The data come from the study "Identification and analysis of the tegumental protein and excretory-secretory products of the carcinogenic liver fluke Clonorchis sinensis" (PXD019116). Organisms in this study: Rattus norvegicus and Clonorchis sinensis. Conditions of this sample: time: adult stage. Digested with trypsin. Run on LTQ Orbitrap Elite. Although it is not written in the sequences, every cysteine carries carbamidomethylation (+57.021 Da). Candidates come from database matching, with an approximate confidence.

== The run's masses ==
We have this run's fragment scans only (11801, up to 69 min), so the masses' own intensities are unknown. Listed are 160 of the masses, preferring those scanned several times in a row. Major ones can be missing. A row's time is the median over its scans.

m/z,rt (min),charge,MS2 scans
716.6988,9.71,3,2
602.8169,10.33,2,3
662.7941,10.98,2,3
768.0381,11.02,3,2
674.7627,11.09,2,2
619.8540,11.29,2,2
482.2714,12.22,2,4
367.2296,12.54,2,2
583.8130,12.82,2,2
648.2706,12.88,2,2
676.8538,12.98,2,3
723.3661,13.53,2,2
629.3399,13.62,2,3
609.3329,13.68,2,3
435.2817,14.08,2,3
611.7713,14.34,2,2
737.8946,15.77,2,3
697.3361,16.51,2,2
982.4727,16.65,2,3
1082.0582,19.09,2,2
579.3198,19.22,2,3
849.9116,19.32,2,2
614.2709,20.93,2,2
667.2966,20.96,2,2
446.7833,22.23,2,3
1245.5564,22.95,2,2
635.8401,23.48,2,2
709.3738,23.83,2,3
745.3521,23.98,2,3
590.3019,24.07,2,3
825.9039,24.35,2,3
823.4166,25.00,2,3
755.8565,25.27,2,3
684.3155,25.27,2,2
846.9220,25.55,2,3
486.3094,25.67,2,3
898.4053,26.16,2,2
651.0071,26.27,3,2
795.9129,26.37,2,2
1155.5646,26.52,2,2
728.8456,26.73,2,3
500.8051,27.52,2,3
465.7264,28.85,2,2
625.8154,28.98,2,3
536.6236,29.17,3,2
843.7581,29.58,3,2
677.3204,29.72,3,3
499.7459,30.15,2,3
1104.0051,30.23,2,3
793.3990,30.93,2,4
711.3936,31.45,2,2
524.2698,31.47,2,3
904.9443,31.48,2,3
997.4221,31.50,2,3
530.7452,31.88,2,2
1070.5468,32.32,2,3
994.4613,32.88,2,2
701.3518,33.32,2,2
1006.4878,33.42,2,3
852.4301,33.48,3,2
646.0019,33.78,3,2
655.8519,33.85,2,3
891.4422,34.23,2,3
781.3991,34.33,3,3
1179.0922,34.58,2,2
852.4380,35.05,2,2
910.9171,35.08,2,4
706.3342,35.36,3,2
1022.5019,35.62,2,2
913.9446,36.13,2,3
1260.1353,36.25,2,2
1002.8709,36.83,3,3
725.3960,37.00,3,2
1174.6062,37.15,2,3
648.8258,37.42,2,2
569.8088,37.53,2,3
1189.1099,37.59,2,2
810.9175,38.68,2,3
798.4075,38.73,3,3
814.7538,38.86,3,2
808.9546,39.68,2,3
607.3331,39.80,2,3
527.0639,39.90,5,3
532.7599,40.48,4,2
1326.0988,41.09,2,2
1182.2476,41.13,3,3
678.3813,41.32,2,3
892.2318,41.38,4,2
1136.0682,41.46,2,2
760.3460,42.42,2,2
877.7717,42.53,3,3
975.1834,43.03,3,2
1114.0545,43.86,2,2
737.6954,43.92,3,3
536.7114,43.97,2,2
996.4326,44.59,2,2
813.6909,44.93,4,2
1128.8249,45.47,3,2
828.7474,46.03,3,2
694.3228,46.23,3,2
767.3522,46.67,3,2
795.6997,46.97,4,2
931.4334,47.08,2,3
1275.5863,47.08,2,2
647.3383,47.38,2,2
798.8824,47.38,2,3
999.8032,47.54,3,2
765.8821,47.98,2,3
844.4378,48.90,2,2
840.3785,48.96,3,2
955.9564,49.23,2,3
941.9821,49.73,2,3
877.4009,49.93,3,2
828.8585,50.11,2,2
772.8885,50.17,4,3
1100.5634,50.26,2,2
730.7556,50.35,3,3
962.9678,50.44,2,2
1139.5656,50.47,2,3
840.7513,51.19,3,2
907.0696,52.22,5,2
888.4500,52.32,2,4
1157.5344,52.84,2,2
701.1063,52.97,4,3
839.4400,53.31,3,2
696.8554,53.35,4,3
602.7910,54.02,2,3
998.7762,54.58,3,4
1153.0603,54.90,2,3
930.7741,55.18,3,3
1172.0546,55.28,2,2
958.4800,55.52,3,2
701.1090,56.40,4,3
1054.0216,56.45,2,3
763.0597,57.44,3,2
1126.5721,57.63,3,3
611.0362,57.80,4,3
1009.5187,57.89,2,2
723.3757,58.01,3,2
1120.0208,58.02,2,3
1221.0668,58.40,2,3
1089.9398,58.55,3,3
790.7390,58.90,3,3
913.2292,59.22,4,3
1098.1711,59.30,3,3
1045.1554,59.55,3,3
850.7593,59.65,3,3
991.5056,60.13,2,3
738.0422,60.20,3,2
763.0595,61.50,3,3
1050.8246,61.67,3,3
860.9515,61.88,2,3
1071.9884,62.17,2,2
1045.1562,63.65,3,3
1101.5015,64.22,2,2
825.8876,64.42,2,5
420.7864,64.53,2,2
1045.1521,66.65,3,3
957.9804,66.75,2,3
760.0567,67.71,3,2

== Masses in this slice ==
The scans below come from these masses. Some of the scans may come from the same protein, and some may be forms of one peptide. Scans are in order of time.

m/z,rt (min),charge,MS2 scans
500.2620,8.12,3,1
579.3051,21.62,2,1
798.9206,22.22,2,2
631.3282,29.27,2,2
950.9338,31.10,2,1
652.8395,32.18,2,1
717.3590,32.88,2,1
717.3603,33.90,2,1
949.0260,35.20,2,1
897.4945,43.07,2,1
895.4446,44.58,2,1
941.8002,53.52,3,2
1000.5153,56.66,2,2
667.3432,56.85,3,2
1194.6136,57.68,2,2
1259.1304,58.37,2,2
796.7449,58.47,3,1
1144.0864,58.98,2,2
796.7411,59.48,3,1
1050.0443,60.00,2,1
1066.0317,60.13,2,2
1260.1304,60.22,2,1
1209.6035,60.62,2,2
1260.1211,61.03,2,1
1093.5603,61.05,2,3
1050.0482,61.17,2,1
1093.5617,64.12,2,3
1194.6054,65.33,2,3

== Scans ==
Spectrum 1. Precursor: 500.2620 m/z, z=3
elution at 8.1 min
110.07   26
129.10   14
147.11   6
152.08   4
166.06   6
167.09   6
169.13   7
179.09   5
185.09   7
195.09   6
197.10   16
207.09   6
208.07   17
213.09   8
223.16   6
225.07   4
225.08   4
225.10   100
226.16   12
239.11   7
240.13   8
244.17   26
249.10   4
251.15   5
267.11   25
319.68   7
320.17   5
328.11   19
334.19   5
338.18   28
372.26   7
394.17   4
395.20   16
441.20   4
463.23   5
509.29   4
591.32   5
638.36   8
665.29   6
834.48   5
Peak annotations: 147.11: y1; 244.17: y2; 372.26: y3; 638.36: y5; 319.68: y5²⁺; 834.48: y7; 225.10: b2; 338.18: b3; 665.29: b6; 129.10: y1-H2O; 226.16: y2-H2O; 207.09: b2-H2O; 320.17: b3-H2O; 197.10: a2; 185.09: int(PD-CO); 213.09: int(PD); 223.16: int(HL-CO); 239.11: int(HE-CO); 249.10: int(HE-H2O); 251.15: int(HL); 267.11: int(HE); 328.11: int(PDD); 334.19: int(PVH); 395.20: int(HEK); 441.20: int(LPDD); 463.23: int(HLPD); 591.32: int(PVHEK); 110.07: imm H
ID: SHLPDDPVHEKPK [near certain, 99%]
From: Severin (CSKR_107082, A0A419QFQ4)

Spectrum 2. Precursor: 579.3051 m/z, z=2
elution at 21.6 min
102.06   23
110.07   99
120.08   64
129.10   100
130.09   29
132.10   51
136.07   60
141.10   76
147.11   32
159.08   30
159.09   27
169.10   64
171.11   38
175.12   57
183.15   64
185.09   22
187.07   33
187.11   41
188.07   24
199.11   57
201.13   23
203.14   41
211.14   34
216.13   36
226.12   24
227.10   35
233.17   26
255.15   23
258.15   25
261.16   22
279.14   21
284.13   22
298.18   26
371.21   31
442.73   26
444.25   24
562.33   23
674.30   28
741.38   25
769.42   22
Peak annotations: 132.10: y1; 203.14: y2; 169.10: b2; 741.38: b7; 141.10: a2; 102.06: imm E
ID: APLSKDEVDAL [toss-up, 60%]
From: Myoglobin (CSKR_112293, Q8T6J8), if the peptide is right

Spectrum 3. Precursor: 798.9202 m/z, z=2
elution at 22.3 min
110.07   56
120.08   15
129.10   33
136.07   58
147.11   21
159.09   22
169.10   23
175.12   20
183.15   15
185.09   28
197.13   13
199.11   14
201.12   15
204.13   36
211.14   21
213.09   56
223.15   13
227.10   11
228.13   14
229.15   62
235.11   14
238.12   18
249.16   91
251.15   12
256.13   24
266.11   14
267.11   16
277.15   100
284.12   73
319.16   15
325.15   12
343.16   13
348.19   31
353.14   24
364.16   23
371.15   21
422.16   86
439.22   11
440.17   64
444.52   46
Peak annotations: no assignments
ID: none found

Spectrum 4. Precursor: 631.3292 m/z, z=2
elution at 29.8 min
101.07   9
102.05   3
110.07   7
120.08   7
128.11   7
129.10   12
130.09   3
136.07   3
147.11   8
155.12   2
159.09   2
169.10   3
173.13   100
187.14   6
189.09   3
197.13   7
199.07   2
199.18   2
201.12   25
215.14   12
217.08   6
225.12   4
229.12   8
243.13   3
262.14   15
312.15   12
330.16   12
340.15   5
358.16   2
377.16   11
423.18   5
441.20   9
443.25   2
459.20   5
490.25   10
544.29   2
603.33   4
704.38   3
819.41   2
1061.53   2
Peak annotations: 147.11: y1; 262.14: y2; 377.16: y3; 490.25: y4; 603.33: y5; 704.38: y6; 819.41: y7; 1061.53: y9; 201.12: b2; 330.16: b3; 443.25: b4; 129.10: y1-H2O; 130.09: y1-NH3; 312.15: b3-H2O; 173.13: a2; 187.14: int(TL-CO); 189.09: int(DT-CO); 197.13: int(TL-H2O); 199.07: int(DT-H2O); 215.14: int(TL); 217.08: int(DT); 225.12: int(EL-H2O); 229.12: int(VE); 243.13: int(EL); 340.15: int(ELD-H2O); 358.16: int(ELD); 459.20: int(ELDT); 102.05: imm E
ID: TVELDTLLDDK [near certain, 99%]
From: Severin (CSKR_107082, A0A419QFQ4)

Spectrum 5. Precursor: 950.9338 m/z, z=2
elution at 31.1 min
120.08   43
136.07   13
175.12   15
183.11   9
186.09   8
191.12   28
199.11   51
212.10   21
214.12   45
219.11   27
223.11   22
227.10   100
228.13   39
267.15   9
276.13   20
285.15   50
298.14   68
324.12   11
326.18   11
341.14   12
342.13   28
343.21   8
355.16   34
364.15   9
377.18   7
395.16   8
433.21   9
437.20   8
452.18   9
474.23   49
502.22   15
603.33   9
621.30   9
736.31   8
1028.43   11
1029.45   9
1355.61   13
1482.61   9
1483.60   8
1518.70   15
Peak annotations: 175.12: y1; 433.21: y4; 736.31: y7; 1028.43: y9; 1482.61: y13; 219.11: b2; 191.12: a2; 120.08: imm F; 136.07: imm Y
ID: AFLSPEDIYESSEGSNR [very likely, 90%]
From: Plastin-2 (CSKR_110003, A0A8T1MQR3)

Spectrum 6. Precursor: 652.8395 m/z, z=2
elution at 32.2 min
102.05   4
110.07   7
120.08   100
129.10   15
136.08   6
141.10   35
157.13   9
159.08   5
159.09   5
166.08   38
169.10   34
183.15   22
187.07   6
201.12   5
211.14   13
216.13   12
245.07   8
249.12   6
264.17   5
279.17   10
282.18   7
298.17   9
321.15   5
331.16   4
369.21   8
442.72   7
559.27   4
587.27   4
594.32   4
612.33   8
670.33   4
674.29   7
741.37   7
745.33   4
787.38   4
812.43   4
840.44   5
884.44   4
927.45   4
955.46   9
Peak annotations: 166.08: y1; 279.17: y2; 169.10: b2; 282.18: b3; 369.21: b4; 612.33: b6; 741.37: b7; 840.44: b8; 955.46: b9; 264.17: b3-H2O; 594.32: b6-H2O; 141.10: a2; 159.08: int(DA-CO); 183.15: int(PL-CO); 187.07: int(DA); 201.12: int(LS); 211.14: int(PL); 216.13: int(SK); 245.07: int(DE); 298.17: int(PLS); 331.16: int(SKD); 670.33: int(PLSKDE); 102.05: imm E; 120.08: imm F
ID: APLSKDEVDALF [near certain, 99%]
From: Myoglobin (CSKR_112293, Q8T6J8)

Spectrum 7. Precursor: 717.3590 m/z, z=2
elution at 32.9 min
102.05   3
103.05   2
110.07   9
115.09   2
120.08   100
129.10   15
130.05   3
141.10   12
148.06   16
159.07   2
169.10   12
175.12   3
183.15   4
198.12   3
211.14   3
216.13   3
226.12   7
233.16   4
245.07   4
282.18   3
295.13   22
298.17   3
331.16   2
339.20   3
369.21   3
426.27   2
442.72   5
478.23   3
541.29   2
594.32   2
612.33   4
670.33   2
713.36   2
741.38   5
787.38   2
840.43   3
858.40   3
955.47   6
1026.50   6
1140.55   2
Relative to scan 6, the neutral mass is about 129.04 Da heavier. Recurring here: that scan's b2, b3, b4, b6, b7, b8 and b9. Moved by the same mass: scan 6's y1 to 295.13 (y2 here).
Peak annotations: 148.06: y1; 295.13: y2; 169.10: b2; 282.18: b3; 369.21: b4; 612.33: b6; 741.38: b7; 840.43: b8; 955.47: b9; 478.23: b9²⁺; 1026.50: b10; 130.05: y1-H2O; 594.32: b6-H2O; 141.10: a2; 183.15: int(PL-CO); 198.12: int(SK-H2O); 211.14: int(PL); 216.13: int(SK); 245.07: int(DE); 298.17: int(PLS); 331.16: int(SKD); 426.27: int(PLSK); 541.29: int(PLSKD); 670.33: int(PLSKDE); 102.05: imm E; 120.08: imm F
ID: APLSKDEVDALFE [near certain, 99%]
From: Myoglobin (CSKR_112293, Q8T6J8)

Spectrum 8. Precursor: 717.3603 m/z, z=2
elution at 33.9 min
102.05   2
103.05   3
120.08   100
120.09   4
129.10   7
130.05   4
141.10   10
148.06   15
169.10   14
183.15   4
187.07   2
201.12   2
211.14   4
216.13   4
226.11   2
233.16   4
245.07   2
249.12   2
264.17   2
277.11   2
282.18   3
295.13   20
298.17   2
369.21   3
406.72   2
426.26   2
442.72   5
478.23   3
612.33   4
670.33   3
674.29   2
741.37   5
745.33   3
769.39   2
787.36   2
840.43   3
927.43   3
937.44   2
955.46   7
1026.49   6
The same precursor as scan 7. Recurring here: scan 7's b6, b7, b8, b9, b9²⁺, b10, y1 and y2.
Peak annotations: 148.06: y1; 295.13: y2; 169.10: b2; 282.18: b3; 369.21: b4; 612.33: b6; 741.37: b7; 840.43: b8; 955.46: b9; 478.23: b9²⁺; 1026.49: b10; 130.05: y1-H2O; 277.11: y2-H2O; 264.17: b3-H2O; 937.44: b9-H2O; 141.10: a2; 183.15: int(PL-CO); 187.07: int(DA); 201.12: int(LS); 211.14: int(PL); 216.13: int(SK); 245.07: int(DE); 298.17: int(PLS); 426.26: int(PLSK); 670.33: int(PLSKDE); 102.05: imm E; 120.08: imm F
ID: APLSKDEVDALFE [near certain, 99%]
From: Myoglobin (CSKR_112293, Q8T6J8)

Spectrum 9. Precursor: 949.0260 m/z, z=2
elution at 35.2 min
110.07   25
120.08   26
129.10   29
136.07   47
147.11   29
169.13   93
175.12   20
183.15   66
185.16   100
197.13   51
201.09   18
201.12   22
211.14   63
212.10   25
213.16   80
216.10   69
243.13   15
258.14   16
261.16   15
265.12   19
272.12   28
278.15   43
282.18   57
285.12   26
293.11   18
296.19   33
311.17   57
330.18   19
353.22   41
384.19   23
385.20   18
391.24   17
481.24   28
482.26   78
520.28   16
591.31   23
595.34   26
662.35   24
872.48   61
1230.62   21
Peak annotations: 147.11: y1; 278.15: y2; 391.24: y3; 520.28: y4; 591.31: y5; 662.35: y6; 872.48: y8; 213.16: b2; 129.10: y1-H2O; 296.19: b3-H2O; 185.16: a2; 272.12: int(AAE); 282.18: int(PIA); 311.17: int(NPV); 353.22: int(PIAA); 385.20: int(STVP); 482.26: int(PIAAE); 595.34: int(PIAAEI)
ID: IVTNPVNSTVPIAAEIMK [very likely, 90%]
From: Malate dehydrogenase (CSKR_103326, A0A8T1MUI6)

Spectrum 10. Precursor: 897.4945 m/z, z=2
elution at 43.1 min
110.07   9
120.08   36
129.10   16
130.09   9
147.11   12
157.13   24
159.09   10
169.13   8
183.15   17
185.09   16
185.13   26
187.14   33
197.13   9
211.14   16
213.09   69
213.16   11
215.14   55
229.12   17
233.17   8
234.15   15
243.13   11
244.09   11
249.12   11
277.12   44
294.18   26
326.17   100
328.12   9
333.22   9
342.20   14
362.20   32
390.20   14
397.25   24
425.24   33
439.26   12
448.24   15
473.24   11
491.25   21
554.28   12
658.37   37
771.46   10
Peak annotations: 147.11: y1; 234.15: y2; 333.22: y3; 448.24: y4; 658.37: y6; 771.46: y7; 185.13: b2; 129.10: y1-H2O; 130.09: y1-NH3; 157.13: a2
ID: LAGDPDLVEILPIDVSK [very likely, 90%]
From: Plastin-2 (CSKR_110003, A0A8T1MQR3)

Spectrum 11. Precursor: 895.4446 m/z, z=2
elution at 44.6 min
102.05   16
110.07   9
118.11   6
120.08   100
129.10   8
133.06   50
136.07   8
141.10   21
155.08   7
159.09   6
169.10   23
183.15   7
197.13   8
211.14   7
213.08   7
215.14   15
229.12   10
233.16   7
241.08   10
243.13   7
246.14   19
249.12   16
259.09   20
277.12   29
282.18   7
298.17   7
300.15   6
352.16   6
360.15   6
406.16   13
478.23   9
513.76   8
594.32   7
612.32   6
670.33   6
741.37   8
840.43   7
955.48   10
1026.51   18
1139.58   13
Compared with scan 8, this peptide measures about 356.17 Da heavier. Shared peaks include scan 8's b2, b3, b6, b7, b8, b9, b9²⁺ and b10.
Peak annotations: 133.06: y1; 246.14: y2; 169.10: b2; 282.18: b3; 612.32: b6; 741.37: b7; 840.43: b8; 955.48: b9; 478.23: b9²⁺; 1026.51: b10; 513.76: b10²⁺; 1139.58: b11; 229.12: y2-NH3; 594.32: b6-H2O; 141.10: a2; 183.15: int(PL-CO); 211.14: int(PL); 215.14: int(EL-CO); 241.08: int(EE-H2O); 243.13: int(EL); 249.12: int(FE-CO); 259.09: int(EE); 277.12: int(FE); 298.17: int(PLS); 300.15: int(DAL); 406.16: int(FEE); 670.33: int(PLSKDE); 102.05: imm E; 120.08: imm F
ID: APLSKDEVDALFEELN [near certain, 99%]
From: Myoglobin (CSKR_112293, Q8T6J8)

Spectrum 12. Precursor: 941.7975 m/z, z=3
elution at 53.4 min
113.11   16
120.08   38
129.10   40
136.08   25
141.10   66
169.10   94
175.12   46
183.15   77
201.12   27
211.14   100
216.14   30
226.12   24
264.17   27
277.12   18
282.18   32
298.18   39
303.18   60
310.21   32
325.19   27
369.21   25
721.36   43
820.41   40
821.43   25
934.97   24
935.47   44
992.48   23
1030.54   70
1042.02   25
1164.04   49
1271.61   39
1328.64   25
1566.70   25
Against scan 8, the neutral mass is about 1389.66 Da heavier. Recurring here: scan 8's b2, b3 and b4.
Peak annotations: 175.12: y1; 303.18: y2; 721.36: y6; 820.41: y7; 1030.54: y9; 934.97: y16²⁺; 992.48: y17²⁺; 1042.02: y18²⁺; 1164.04: y20²⁺; 1271.61: y22²⁺; 169.10: b2; 282.18: b3; 369.21: b4; 1566.70: b14; 264.17: b3-H2O; 141.10: a2; 183.15: int(PL-CO); 201.12: int(LS); 211.14: int(PL); 216.14: int(SK); 298.18: int(PLS); 310.21: int(PLV); 325.19: int(LNP); 120.08: imm F; 935.47: y16²⁺ 13C
ID: APLSKDEVDALFEELNPLVSTTEQR with a sodium ion in place of a proton (+21.982 Da); the site is not settled [very likely, 90%]
From: Myoglobin (CSKR_112293, Q8T6J8)

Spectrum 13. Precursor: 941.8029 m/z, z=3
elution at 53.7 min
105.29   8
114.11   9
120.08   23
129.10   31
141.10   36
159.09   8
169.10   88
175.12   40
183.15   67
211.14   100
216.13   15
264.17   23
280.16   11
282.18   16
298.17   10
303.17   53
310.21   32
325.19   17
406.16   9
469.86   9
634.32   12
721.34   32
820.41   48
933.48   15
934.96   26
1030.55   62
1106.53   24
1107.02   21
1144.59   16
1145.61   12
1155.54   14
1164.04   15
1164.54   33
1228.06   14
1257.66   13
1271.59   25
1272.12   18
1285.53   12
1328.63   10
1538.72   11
The same precursor as scan 12 and at about the same time. Shared peaks include that scan's b3, y1, y2, y6, y7, y9, y16²⁺ and y20²⁺.
Peak annotations: 175.12: y1; 303.17: y2; 634.32: y5; 721.34: y6; 820.41: y7; 933.48: y8; 1030.55: y9; 1144.59: y10; 1257.66: y11; 934.96: y16²⁺; 1106.53: y19²⁺; 1164.04: y20²⁺; 169.10: b2; 282.18: b3; 1155.54: y20-NH3²⁺; 264.17: b3-H2O; 141.10: a2; 183.15: int(PL-CO); 211.14: int(PL); 216.13: int(SK); 280.16: int(PLS-H2O); 298.17: int(PLS); 325.19: int(LNP); 120.08: imm F; 1164.54: y20²⁺ 13C
ID: APLSKDEVDALFEELNPLVSTTEQR plus a sodium ion in place of a proton (+21.982 Da), site not determined [very likely, 90%]
From: Myoglobin (CSKR_112293, Q8T6J8)

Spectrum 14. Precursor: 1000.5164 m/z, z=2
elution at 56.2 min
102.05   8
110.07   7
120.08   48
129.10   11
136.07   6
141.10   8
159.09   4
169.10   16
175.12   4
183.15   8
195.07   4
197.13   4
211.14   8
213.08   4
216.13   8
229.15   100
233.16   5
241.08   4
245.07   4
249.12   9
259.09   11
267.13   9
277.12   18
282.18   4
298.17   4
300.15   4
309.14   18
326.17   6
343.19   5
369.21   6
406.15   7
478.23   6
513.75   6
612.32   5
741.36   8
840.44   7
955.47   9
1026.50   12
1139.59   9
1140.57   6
Against scan 11, the neutral mass is about 210.14 Da heavier. Shared peaks include scan 11's b6, b7, b8, b9, b9²⁺, b10, b10²⁺ and b11. Shifted by that mass: scan 11's y1 to 343.19 (y3 here).
Peak annotations: 229.15: y2; 343.19: y3; 169.10: b2; 282.18: b3; 369.21: b4; 612.32: b6; 741.36: b7; 840.44: b8; 955.47: b9; 478.23: b9²⁺; 1026.50: b10; 513.75: b10²⁺; 1139.59: b11; 211.14: y2-H2O; 326.17: y3-NH3; 141.10: a2; 216.13: int(SK); 241.08: int(EE-H2O); 245.07: int(DE); 249.12: int(FE-CO); 259.09: int(EE); 277.12: int(FE); 298.17: int(PLS); 300.15: int(DAL); 406.15: int(FEE); 102.05: imm E; 120.08: imm F
ID: APLSKDEVDALFEELNPL [near certain, 99%]
From: Myoglobin (CSKR_112293, Q8T6J8)

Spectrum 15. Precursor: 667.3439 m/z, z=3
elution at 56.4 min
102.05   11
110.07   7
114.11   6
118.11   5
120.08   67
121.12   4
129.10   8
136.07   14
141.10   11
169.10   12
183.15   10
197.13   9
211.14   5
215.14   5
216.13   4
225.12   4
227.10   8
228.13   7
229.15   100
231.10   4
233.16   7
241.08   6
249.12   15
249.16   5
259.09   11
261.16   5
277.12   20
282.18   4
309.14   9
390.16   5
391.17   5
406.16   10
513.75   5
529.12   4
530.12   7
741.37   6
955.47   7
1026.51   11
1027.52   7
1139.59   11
The same neutral mass as scan 14, in a different charge state and at about the same time. Shared peaks include that scan's b2, b3, b7, b9, b10, b10²⁺, b11 and y2.
Peak annotations: 229.15: y2; 169.10: b2; 282.18: b3; 249.16: b5²⁺; 741.37: b7; 955.47: b9; 1026.51: b10; 513.75: b10²⁺; 1139.59: b11; 211.14: y2-H2O; 1027.52: y9-H2O; 141.10: a2; 216.13: int(SK); 228.13: int(LN); 231.10: int(EE-CO); 233.16: int(LF-CO); 241.08: int(EE-H2O); 249.12: int(FE-CO); 259.09: int(EE); 261.16: int(LF); 277.12: int(FE); 406.16: int(FEE); 102.05: imm E; 120.08: imm F
ID: APLSKDEVDALFEELNPL [very likely, 90%]
From: Myoglobin (CSKR_112293, Q8T6J8)

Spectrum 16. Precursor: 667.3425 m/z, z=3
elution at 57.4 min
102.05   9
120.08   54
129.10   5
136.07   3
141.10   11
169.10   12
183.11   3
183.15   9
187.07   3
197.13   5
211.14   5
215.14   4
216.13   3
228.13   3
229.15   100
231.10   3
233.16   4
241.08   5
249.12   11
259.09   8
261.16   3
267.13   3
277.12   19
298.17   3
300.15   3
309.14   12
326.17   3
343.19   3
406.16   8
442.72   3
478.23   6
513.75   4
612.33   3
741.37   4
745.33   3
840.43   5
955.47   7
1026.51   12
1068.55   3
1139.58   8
Same precursor as scan 15. Recurring here: scan 15's b2, b7, b9, b10, b10²⁺, b11 and y2.
Peak annotations: 229.15: y2; 343.19: y3; 169.10: b2; 612.33: b6; 741.37: b7; 840.43: b8; 955.47: b9; 478.23: b9²⁺; 1026.51: b10; 513.75: b10²⁺; 1139.58: b11; 211.14: y2-H2O; 326.17: y3-NH3; 141.10: a2; 187.07: int(DA); 216.13: int(SK); 228.13: int(LN); 231.10: int(EE-CO); 233.16: int(LF-CO); 241.08: int(EE-H2O); 249.12: int(FE-CO); 259.09: int(EE); 261.16: int(LF); 277.12: int(FE); 298.17: int(PLS); 300.15: int(DAL); 406.16: int(FEE); 102.05: imm E; 120.08: imm F
ID: APLSKDEVDALFEELNPL [near certain, 99%]
From: Myoglobin (CSKR_112293, Q8T6J8)

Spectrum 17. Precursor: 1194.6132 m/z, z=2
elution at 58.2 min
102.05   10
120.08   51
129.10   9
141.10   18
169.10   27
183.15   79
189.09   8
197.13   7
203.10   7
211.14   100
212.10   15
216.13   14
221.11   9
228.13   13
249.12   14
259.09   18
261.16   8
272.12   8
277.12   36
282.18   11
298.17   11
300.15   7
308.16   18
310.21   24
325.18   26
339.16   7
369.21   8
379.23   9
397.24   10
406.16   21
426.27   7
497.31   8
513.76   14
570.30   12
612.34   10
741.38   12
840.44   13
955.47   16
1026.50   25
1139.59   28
Compared with scan 14, the neutral mass is about 388.19 Da heavier. Recurring here: that scan's b3, b4, b6, b7, b8, b9, b10 and b11.
Peak annotations: 221.11: y2; 169.10: b2; 282.18: b3; 369.21: b4; 497.31: b5; 612.34: b6; 741.38: b7; 840.44: b8; 955.47: b9; 1026.50: b10; 1139.59: b11; 570.30: b11²⁺; 102.05: y1-H2O; 203.10: y2-H2O; 141.10: a2; 298.17: int(PLS); 300.15: int(DAL); 310.21: int(PLV); 325.18: int(LNP); 397.24: int(PLVS); 406.16: int(FEE); 120.08: imm F
ID: APLSKDEVDALFEELNPLVSTT [near certain, 99%]
From: Myoglobin (CSKR_112293, Q8T6J8)

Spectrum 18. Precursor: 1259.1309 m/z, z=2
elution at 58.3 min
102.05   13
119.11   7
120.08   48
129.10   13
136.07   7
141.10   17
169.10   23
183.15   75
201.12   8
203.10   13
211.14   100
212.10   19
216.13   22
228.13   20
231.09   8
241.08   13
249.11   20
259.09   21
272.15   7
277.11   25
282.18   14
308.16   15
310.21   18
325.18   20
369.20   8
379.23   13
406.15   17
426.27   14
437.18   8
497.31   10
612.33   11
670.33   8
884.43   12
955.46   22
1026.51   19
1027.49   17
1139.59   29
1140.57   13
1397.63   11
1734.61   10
Against scan 17, the neutral mass is about 129.04 Da heavier. Shared peaks include that scan's b2, b3, b4, b5, b6, b9, b10 and b11.
Peak annotations: 249.11: y2; 437.18: y4; 169.10: b2; 282.18: b3; 369.20: b4; 497.31: b5; 612.33: b6; 955.46: b9; 1026.51: b10; 1139.59: b11; 231.09: y2-H2O; 141.10: a2; 310.21: int(PLV); 325.18: int(LNP); 406.15: int(FEE); 426.27: int(PLSK); 102.05: imm E; 120.08: imm F
ID: APLSKDEVDALFEELNPLVSTTE [very likely, 90%]
From: Myoglobin (CSKR_112293, Q8T6J8)

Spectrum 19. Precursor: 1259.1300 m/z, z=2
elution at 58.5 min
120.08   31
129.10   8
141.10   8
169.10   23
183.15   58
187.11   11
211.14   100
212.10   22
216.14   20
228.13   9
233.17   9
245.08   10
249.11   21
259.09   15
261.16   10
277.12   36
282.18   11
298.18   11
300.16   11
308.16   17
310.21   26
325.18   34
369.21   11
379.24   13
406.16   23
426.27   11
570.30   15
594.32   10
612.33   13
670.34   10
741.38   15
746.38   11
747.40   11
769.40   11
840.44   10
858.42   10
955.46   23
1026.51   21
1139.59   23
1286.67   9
The same precursor as scan 18 and at about the same time. Recurring here: that scan's b2, b3, b4, b6, b9, b10, b11 and y2.
Peak annotations: 249.11: y2; 746.38: y7; 169.10: b2; 282.18: b3; 369.21: b4; 612.33: b6; 741.38: b7; 840.44: b8; 955.46: b9; 1026.51: b10; 1139.59: b11; 570.30: b11²⁺; 1286.67: b12; 594.32: b6-H2O; 141.10: a2; 298.18: int(PLS); 300.16: int(DAL); 310.21: int(PLV); 406.16: int(FEE); 426.27: int(PLSK); 670.34: int(PLSKDE); 120.08: imm F
ID: APLSKDEVDALFEELNPLVSTTE [near certain, 99%]
From: Myoglobin (CSKR_112293, Q8T6J8)

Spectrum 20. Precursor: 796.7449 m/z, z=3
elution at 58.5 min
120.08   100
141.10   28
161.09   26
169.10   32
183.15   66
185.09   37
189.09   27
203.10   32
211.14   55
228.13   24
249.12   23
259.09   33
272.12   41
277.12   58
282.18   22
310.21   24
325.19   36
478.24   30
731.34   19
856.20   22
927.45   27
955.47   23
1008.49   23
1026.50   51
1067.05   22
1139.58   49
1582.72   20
Same neutral mass as scan 17, in a different charge state and at about the same time. Shared peaks include that scan's b2, b3, b9, b10 and b11.
Peak annotations: 169.10: b2; 282.18: b3; 955.47: b9; 478.24: b9²⁺; 1026.50: b10; 1139.58: b11; 203.10: y2-H2O; 1008.49: b10-H2O; 141.10: a2; 161.09: int(ST-CO); 183.15: int(PL-CO); 189.09: int(ST); 211.14: int(PL); 228.13: int(LN); 249.12: int(FE-CO); 259.09: int(EE); 277.12: int(FE); 310.21: int(PLV); 325.19: int(LNP); 120.08: imm F
ID: APLSKDEVDALFEELNPLVSTT [toss-up, 60%]
From: Myoglobin (CSKR_112293, Q8T6J8), if the peptide is right

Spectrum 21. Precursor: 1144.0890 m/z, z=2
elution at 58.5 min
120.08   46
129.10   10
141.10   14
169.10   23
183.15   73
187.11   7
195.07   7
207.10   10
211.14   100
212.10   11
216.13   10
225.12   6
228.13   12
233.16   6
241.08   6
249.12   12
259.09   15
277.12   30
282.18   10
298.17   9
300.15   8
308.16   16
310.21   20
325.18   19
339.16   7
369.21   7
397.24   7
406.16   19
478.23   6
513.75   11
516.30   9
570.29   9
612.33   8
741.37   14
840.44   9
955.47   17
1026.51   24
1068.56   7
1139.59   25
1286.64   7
Compared with scan 17, this peptide measures about 101.05 Da lighter. The peaks in common include scan 17's b4, b6, b7, b8, b9, b10, b11 and b11²⁺.
Peak annotations: 207.10: y2; 516.30: y5; 169.10: b2; 282.18: b3; 369.21: b4; 612.33: b6; 741.37: b7; 840.44: b8; 955.47: b9; 1026.51: b10; 513.75: b10²⁺; 1139.59: b11; 570.29: b11²⁺; 1286.64: b12; 141.10: a2; 298.17: int(PLS); 300.15: int(DAL); 310.21: int(PLV); 325.18: int(LNP); 397.24: int(PLVS); 406.16: int(FEE); 120.08: imm F
ID: APLSKDEVDALFEELNPLVST [near certain, 99%]
From: Myoglobin (CSKR_112293, Q8T6J8)

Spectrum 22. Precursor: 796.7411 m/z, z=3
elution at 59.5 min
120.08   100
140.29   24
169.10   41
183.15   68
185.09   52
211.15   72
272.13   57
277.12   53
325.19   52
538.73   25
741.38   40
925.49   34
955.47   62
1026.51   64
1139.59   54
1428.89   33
The same neutral mass as scan 17, in a different charge state. Recurring here: scan 17's b2, b7, b9, b10 and b11.
Peak annotations: 169.10: b2; 741.38: b7; 955.47: b9; 1026.51: b10; 1139.59: b11; 183.15: int(PL-CO); 211.15: int(PL); 277.12: int(FE); 325.19: int(LNP); 120.08: imm F
ID: APLSKDEVDALFEELNPLVSTT [toss-up, 60%]
From: Myoglobin (CSKR_112293, Q8T6J8), if the peptide is right

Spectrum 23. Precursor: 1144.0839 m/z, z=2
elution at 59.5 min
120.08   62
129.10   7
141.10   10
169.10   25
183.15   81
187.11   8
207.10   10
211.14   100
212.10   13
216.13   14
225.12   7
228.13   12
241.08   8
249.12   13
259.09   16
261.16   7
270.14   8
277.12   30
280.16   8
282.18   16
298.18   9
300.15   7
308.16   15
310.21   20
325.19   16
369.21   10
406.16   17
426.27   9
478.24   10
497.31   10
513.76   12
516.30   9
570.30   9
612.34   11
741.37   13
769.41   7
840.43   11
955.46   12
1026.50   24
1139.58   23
Same precursor as scan 21. Recurring here: scan 21's b8, b9, b10, b10²⁺, b11, b11²⁺, y2 and y5.
Peak annotations: 207.10: y2; 516.30: y5; 169.10: b2; 282.18: b3; 369.21: b4; 497.31: b5; 612.34: b6; 741.37: b7; 840.43: b8; 955.46: b9; 1026.50: b10; 513.76: b10²⁺; 1139.58: b11; 570.30: b11²⁺; 141.10: a2; 280.16: int(PLS-H2O); 298.18: int(PLS); 300.15: int(DAL); 310.21: int(PLV); 325.19: int(LNP); 406.16: int(FEE); 426.27: int(PLSK); 120.08: imm F
ID: APLSKDEVDALFEELNPLVST [near certain, 99%]
From: Myoglobin (CSKR_112293, Q8T6J8)

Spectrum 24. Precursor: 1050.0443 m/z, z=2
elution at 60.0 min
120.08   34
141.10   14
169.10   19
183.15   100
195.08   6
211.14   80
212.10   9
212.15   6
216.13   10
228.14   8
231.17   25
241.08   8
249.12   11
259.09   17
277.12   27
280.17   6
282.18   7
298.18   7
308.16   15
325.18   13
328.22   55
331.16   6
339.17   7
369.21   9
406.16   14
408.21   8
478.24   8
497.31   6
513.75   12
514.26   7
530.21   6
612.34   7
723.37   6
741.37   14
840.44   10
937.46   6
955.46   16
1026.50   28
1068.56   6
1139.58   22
Relative to scan 14, the neutral mass is about 99.06 Da heavier. Shared peaks include that scan's b6, b7, b8, b9, b9²⁺, b10, b10²⁺ and b11.
Peak annotations: 231.17: y2; 328.22: y3; 169.10: b2; 282.18: b3; 369.21: b4; 497.31: b5; 612.34: b6; 741.37: b7; 840.44: b8; 955.46: b9; 478.24: b9²⁺; 1026.50: b10; 513.75: b10²⁺; 1139.58: b11; 723.37: b7-H2O; 937.46: b9-H2O; 141.10: a2; 183.15: int(PL-CO); 211.14: int(PL); 212.10: int(NP); 216.13: int(SK); 249.12: int(FE-CO); 259.09: int(EE); 277.12: int(FE); 280.17: int(PLS-H2O); 298.18: int(PLS); 325.18: int(LNP); 406.16: int(FEE); 120.08: imm F; 212.15: int(PL) 13C
ID: APLSKDEVDALFEELNPLV [near certain, 99%]
From: Myoglobin (CSKR_112293, Q8T6J8)

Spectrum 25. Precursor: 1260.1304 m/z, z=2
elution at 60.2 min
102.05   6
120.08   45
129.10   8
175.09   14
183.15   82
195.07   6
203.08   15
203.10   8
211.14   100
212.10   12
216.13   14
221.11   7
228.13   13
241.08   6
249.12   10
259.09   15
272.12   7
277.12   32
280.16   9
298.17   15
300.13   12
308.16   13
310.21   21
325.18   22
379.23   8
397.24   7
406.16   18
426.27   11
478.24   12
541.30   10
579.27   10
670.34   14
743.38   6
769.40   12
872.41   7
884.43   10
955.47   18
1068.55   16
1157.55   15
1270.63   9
Compared with scan 17, this peptide measures about 131.03 Da heavier. Recurring here: that scan's y2. Shifted by that mass: that scan's b2 to 300.13 (b3 here), b6 to 743.38 (b7 here), b7 to 872.41 (b8 here), b10 to 1157.55 (b11 here), b11 to 1270.63 (b12 here).
Peak annotations: 221.11: y2; 203.08: b2; 300.13: b3; 743.38: b7; 872.41: b8; 1157.55: b11; 579.27: b11²⁺; 1270.63: b12; 102.05: y1-H2O; 203.10: y2-H2O; 175.09: a2; 280.16: int(PLS-H2O); 298.17: int(PLS); 310.21: int(PLV); 325.18: int(LNP); 397.24: int(PLVS); 406.16: int(FEE); 426.27: int(PLSK); 670.34: int(PLSKDE); 120.08: imm F
ID: MAPLSKDEVDALFEELNPLVSTT [very likely, 90%]
From: Myoglobin (CSKR_112293, Q8T6J8)

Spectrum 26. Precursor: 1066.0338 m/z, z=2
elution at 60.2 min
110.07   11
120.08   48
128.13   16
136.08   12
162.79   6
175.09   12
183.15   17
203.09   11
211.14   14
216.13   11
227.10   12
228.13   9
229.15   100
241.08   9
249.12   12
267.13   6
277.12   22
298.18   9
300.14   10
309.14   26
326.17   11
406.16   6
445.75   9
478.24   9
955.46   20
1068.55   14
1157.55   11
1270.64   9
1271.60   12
Against scan 14, this peptide measures about 131.03 Da heavier. The peaks in common include scan 14's y2. Shifted by that mass: scan 14's b2 to 300.14 (b3 here), b10 to 1157.55 (b11 here), b11 to 1270.64 (b12 here).
Peak annotations: 229.15: y2; 203.09: b2; 300.14: b3; 1157.55: b11; 1270.64: b12; 211.14: y2-H2O; 326.17: y3-NH3; 175.09: a2; 216.13: int(SK); 228.13: int(LN); 249.12: int(FE-CO); 277.12: int(FE); 298.18: int(PLS); 406.16: int(FEE); 120.08: imm F
ID: MAPLSKDEVDALFEELNPL [very likely, 90%]
From: Myoglobin (CSKR_112293, Q8T6J8)

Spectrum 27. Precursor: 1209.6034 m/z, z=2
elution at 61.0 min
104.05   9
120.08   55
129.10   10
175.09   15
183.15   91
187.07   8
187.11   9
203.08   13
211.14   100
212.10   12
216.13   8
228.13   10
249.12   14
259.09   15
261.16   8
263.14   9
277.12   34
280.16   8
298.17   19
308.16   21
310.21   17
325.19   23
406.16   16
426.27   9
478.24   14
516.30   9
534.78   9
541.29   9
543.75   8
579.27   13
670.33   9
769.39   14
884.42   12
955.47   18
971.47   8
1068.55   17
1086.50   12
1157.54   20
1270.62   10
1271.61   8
Relative to scan 25, this peptide measures about 101.05 Da lighter. The peaks in common include that scan's b2, b11, b11²⁺ and b12.
Peak annotations: 516.30: y5; 203.08: b2; 971.47: b9; 1086.50: b10; 1157.54: b11; 579.27: b11²⁺; 1270.62: b12; 175.09: a2; 280.16: int(PLS-H2O); 298.17: int(PLS); 310.21: int(PLV); 325.19: int(LNP); 426.27: int(PLSK); 541.29: int(PLSKD); 670.33: int(PLSKDE); 104.05: imm M; 120.08: imm F
ID: MAPLSKDEVDALFEELNPLVST [very likely, 90%]
From: Myoglobin (CSKR_112293, Q8T6J8)

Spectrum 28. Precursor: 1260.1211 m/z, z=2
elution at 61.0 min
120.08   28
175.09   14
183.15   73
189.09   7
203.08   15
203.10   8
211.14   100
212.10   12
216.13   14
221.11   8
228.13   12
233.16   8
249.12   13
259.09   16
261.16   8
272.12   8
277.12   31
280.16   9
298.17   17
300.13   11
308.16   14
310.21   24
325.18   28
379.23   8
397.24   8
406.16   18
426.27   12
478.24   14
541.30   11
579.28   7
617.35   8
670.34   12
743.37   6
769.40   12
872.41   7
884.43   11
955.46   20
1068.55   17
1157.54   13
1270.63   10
Same precursor as scan 25. The peaks in common include scan 25's b2, b7, b8, b11, b11²⁺, b12 and y2.
Peak annotations: 221.11: y2; 617.35: y6; 203.08: b2; 743.37: b7; 872.41: b8; 1157.54: b11; 579.28: b11²⁺; 1270.63: b12; 203.10: y2-H2O; 175.09: a2; 120.08: imm F
ID: MAPLSKDEVDALFEELNPLVSTT [very likely, 90%]
From: Myoglobin (CSKR_112293, Q8T6J8)

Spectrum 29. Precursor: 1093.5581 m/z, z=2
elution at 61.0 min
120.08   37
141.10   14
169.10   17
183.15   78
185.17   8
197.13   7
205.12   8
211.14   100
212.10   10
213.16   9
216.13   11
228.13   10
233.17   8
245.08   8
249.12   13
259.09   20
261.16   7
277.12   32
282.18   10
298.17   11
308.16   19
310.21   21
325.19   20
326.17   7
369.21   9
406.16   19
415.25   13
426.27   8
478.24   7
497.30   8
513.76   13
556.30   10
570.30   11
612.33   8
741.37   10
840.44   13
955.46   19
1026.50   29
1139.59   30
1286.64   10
Against scan 24, this peptide measures about 87.03 Da heavier. Recurring here: scan 24's b5, b6, b7, b8, b9, b10, b10²⁺ and b11. Moved by the same mass: scan 24's y3 to 415.25 (y4 here).
Peak annotations: 205.12: y2; 415.25: y4; 169.10: b2; 282.18: b3; 369.21: b4; 497.30: b5; 612.33: b6; 741.37: b7; 840.44: b8; 955.46: b9; 1026.50: b10; 513.76: b10²⁺; 1139.59: b11; 570.30: b11²⁺; 1286.64: b12; 141.10: a2; 298.17: int(PLS); 310.21: int(PLV); 325.19: int(LNP); 406.16: int(FEE); 120.08: imm F
ID: APLSKDEVDALFEELNPLVS [near certain, 99%]
From: Myoglobin (CSKR_112293, Q8T6J8)

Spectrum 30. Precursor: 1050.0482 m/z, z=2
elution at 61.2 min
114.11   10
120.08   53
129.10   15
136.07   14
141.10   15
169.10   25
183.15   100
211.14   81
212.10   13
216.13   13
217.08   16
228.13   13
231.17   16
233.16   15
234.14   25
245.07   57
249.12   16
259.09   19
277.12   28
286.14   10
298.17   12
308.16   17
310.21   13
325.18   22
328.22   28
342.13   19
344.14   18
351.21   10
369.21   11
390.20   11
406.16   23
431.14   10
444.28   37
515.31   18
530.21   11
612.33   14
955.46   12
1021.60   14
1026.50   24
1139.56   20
The same precursor as scan 24. Recurring here: that scan's b2, b4, b6, b9, b10, b11, y2 and y3.
Peak annotations: 231.17: y2; 328.22: y3; 169.10: b2; 369.21: b4; 612.33: b6; 955.46: b9; 1026.50: b10; 1139.56: b11; 310.21: y3-H2O; 351.21: b4-H2O; 141.10: a2; 286.14: int(VDA); 298.17: int(PLS); 325.18: int(LNP); 344.14: int(DEV); 390.20: int(LFE); 406.16: int(FEE); 120.08: imm F
ID: APLSKDEVDALFEELNPLV [very likely, 90%]
From: Myoglobin (CSKR_112293, Q8T6J8)

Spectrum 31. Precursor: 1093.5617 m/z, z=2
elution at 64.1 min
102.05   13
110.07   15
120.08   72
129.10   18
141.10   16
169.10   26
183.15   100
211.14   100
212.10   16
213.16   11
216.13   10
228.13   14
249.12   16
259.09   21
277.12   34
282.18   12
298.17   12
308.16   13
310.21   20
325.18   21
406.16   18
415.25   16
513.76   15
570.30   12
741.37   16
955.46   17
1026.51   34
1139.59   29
Same precursor as scan 29, but 3 min later. Recurring here: that scan's b3, b7, b9, b10, b10²⁺, b11, b11²⁺ and y4.
Peak annotations: 415.25: y4; 169.10: b2; 282.18: b3; 741.37: b7; 955.46: b9; 1026.51: b10; 513.76: b10²⁺; 1139.59: b11; 570.30: b11²⁺; 141.10: a2; 298.17: int(PLS); 310.21: int(PLV); 325.18: int(LNP); 102.05: imm E; 120.08: imm F
ID: APLSKDEVDALFEELNPLVS [very likely, 90%]
From: Myoglobin (CSKR_112293, Q8T6J8)

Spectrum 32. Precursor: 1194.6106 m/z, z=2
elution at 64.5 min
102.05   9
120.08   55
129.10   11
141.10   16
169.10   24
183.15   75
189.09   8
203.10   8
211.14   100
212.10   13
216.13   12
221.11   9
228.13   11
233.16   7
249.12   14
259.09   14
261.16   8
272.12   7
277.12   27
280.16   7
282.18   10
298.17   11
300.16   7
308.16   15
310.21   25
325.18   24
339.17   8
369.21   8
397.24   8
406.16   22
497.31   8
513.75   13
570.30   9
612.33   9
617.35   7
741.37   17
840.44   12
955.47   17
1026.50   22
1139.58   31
Same precursor as scan 17, but 6 min later. The peaks in common include scan 17's b6, b7, b8, b9, b10, b11, b11²⁺ and y2.
Peak annotations: 221.11: y2; 617.35: y6; 169.10: b2; 282.18: b3; 369.21: b4; 497.31: b5; 612.33: b6; 741.37: b7; 840.44: b8; 955.47: b9; 1026.50: b10; 1139.58: b11; 570.30: b11²⁺; 102.05: y1-H2O; 203.10: y2-H2O; 141.10: a2; 280.16: int(PLS-H2O); 298.17: int(PLS); 300.16: int(DAL); 310.21: int(PLV); 325.18: int(LNP); 397.24: int(PLVS); 406.16: int(FEE); 120.08: imm F
ID: APLSKDEVDALFEELNPLVSTT [near certain, 99%]
From: Myoglobin (CSKR_112293, Q8T6J8)

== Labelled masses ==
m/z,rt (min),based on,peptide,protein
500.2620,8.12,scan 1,SHLPDDPVHEKPK,Severin (A0A419QFQ4)
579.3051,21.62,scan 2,APLSKDEVDAL (uncertain),"Myoglobin (Q8T6J8), if the peptide is right"
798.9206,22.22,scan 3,unassigned,-
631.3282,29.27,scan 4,TVELDTLLDDK,Severin (A0A419QFQ4)
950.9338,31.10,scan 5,AFLSPEDIYESSEGSNR,Plastin-2 (A0A8T1MQR3)
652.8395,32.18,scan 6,APLSKDEVDALF,Myoglobin (Q8T6J8)
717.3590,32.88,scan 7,APLSKDEVDALFE,Myoglobin (Q8T6J8)
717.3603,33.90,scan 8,APLSKDEVDALFE,Myoglobin (Q8T6J8)
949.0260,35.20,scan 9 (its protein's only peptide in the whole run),IVTNPVNSTVPIAAEIMK,Malate dehydrogenase (A0A8T1MUI6) (rests on one peptide)
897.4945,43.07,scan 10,LAGDPDLVEILPIDVSK,Plastin-2 (A0A8T1MQR3)
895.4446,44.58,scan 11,APLSKDEVDALFEELN,Myoglobin (Q8T6J8)
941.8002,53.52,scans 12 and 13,"APLSKDEVDALFEELNPLVSTTEQR plus a sodium ion in place of a proton (+21.982 Da), site not determined",Myoglobin (Q8T6J8)
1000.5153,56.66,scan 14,APLSKDEVDALFEELNPL,Myoglobin (Q8T6J8)
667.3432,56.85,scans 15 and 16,APLSKDEVDALFEELNPL,Myoglobin (Q8T6J8)
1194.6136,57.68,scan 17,APLSKDEVDALFEELNPLVSTT,Myoglobin (Q8T6J8)
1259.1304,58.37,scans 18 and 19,APLSKDEVDALFEELNPLVSTTE,Myoglobin (Q8T6J8)
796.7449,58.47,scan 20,APLSKDEVDALFEELNPLVSTT (uncertain),"Myoglobin (Q8T6J8), if the peptide is right"
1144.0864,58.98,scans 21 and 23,APLSKDEVDALFEELNPLVST,Myoglobin (Q8T6J8)
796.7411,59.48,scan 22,APLSKDEVDALFEELNPLVSTT (uncertain),"Myoglobin (Q8T6J8), if the peptide is right"
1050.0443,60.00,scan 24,APLSKDEVDALFEELNPLV,Myoglobin (Q8T6J8)
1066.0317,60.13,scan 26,MAPLSKDEVDALFEELNPL,Myoglobin (Q8T6J8)
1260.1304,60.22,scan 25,MAPLSKDEVDALFEELNPLVSTT,Myoglobin (Q8T6J8)
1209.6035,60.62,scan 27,MAPLSKDEVDALFEELNPLVST,Myoglobin (Q8T6J8)
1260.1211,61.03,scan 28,MAPLSKDEVDALFEELNPLVSTT,Myoglobin (Q8T6J8)
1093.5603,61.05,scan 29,APLSKDEVDALFEELNPLVS,Myoglobin (Q8T6J8)
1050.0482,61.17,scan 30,APLSKDEVDALFEELNPLV,Myoglobin (Q8T6J8)
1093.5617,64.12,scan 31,APLSKDEVDALFEELNPLVS,Myoglobin (Q8T6J8)
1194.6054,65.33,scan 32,APLSKDEVDALFEELNPLVSTT,Myoglobin (Q8T6J8)

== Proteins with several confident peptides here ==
- Scans 1 and 4: 2 peptides of Severin (CSKR_107082, A0A419QFQ4). These scans cover residues 107-117 and 248-260 of its 358 residues.
- Scans 5 and 10: 2 peptides of Plastin-2 (CSKR_110003, A0A8T1MQR3). These scans cover residues 130-146 and 344-360 of its 648 residues.
- Scans 6, 7, 8, 11, 12, 13, 14, 15, 16, 17, 18, 19, 21, 23, 24, 25, 26, 27, 28, 29, 30, 31 and 32: 13 peptides of Myoglobin (CSKR_112293, Q8T6J8). These scans cover residues 1-26 of its 150 residues. Scans 2, 20 and 22 may belong here too.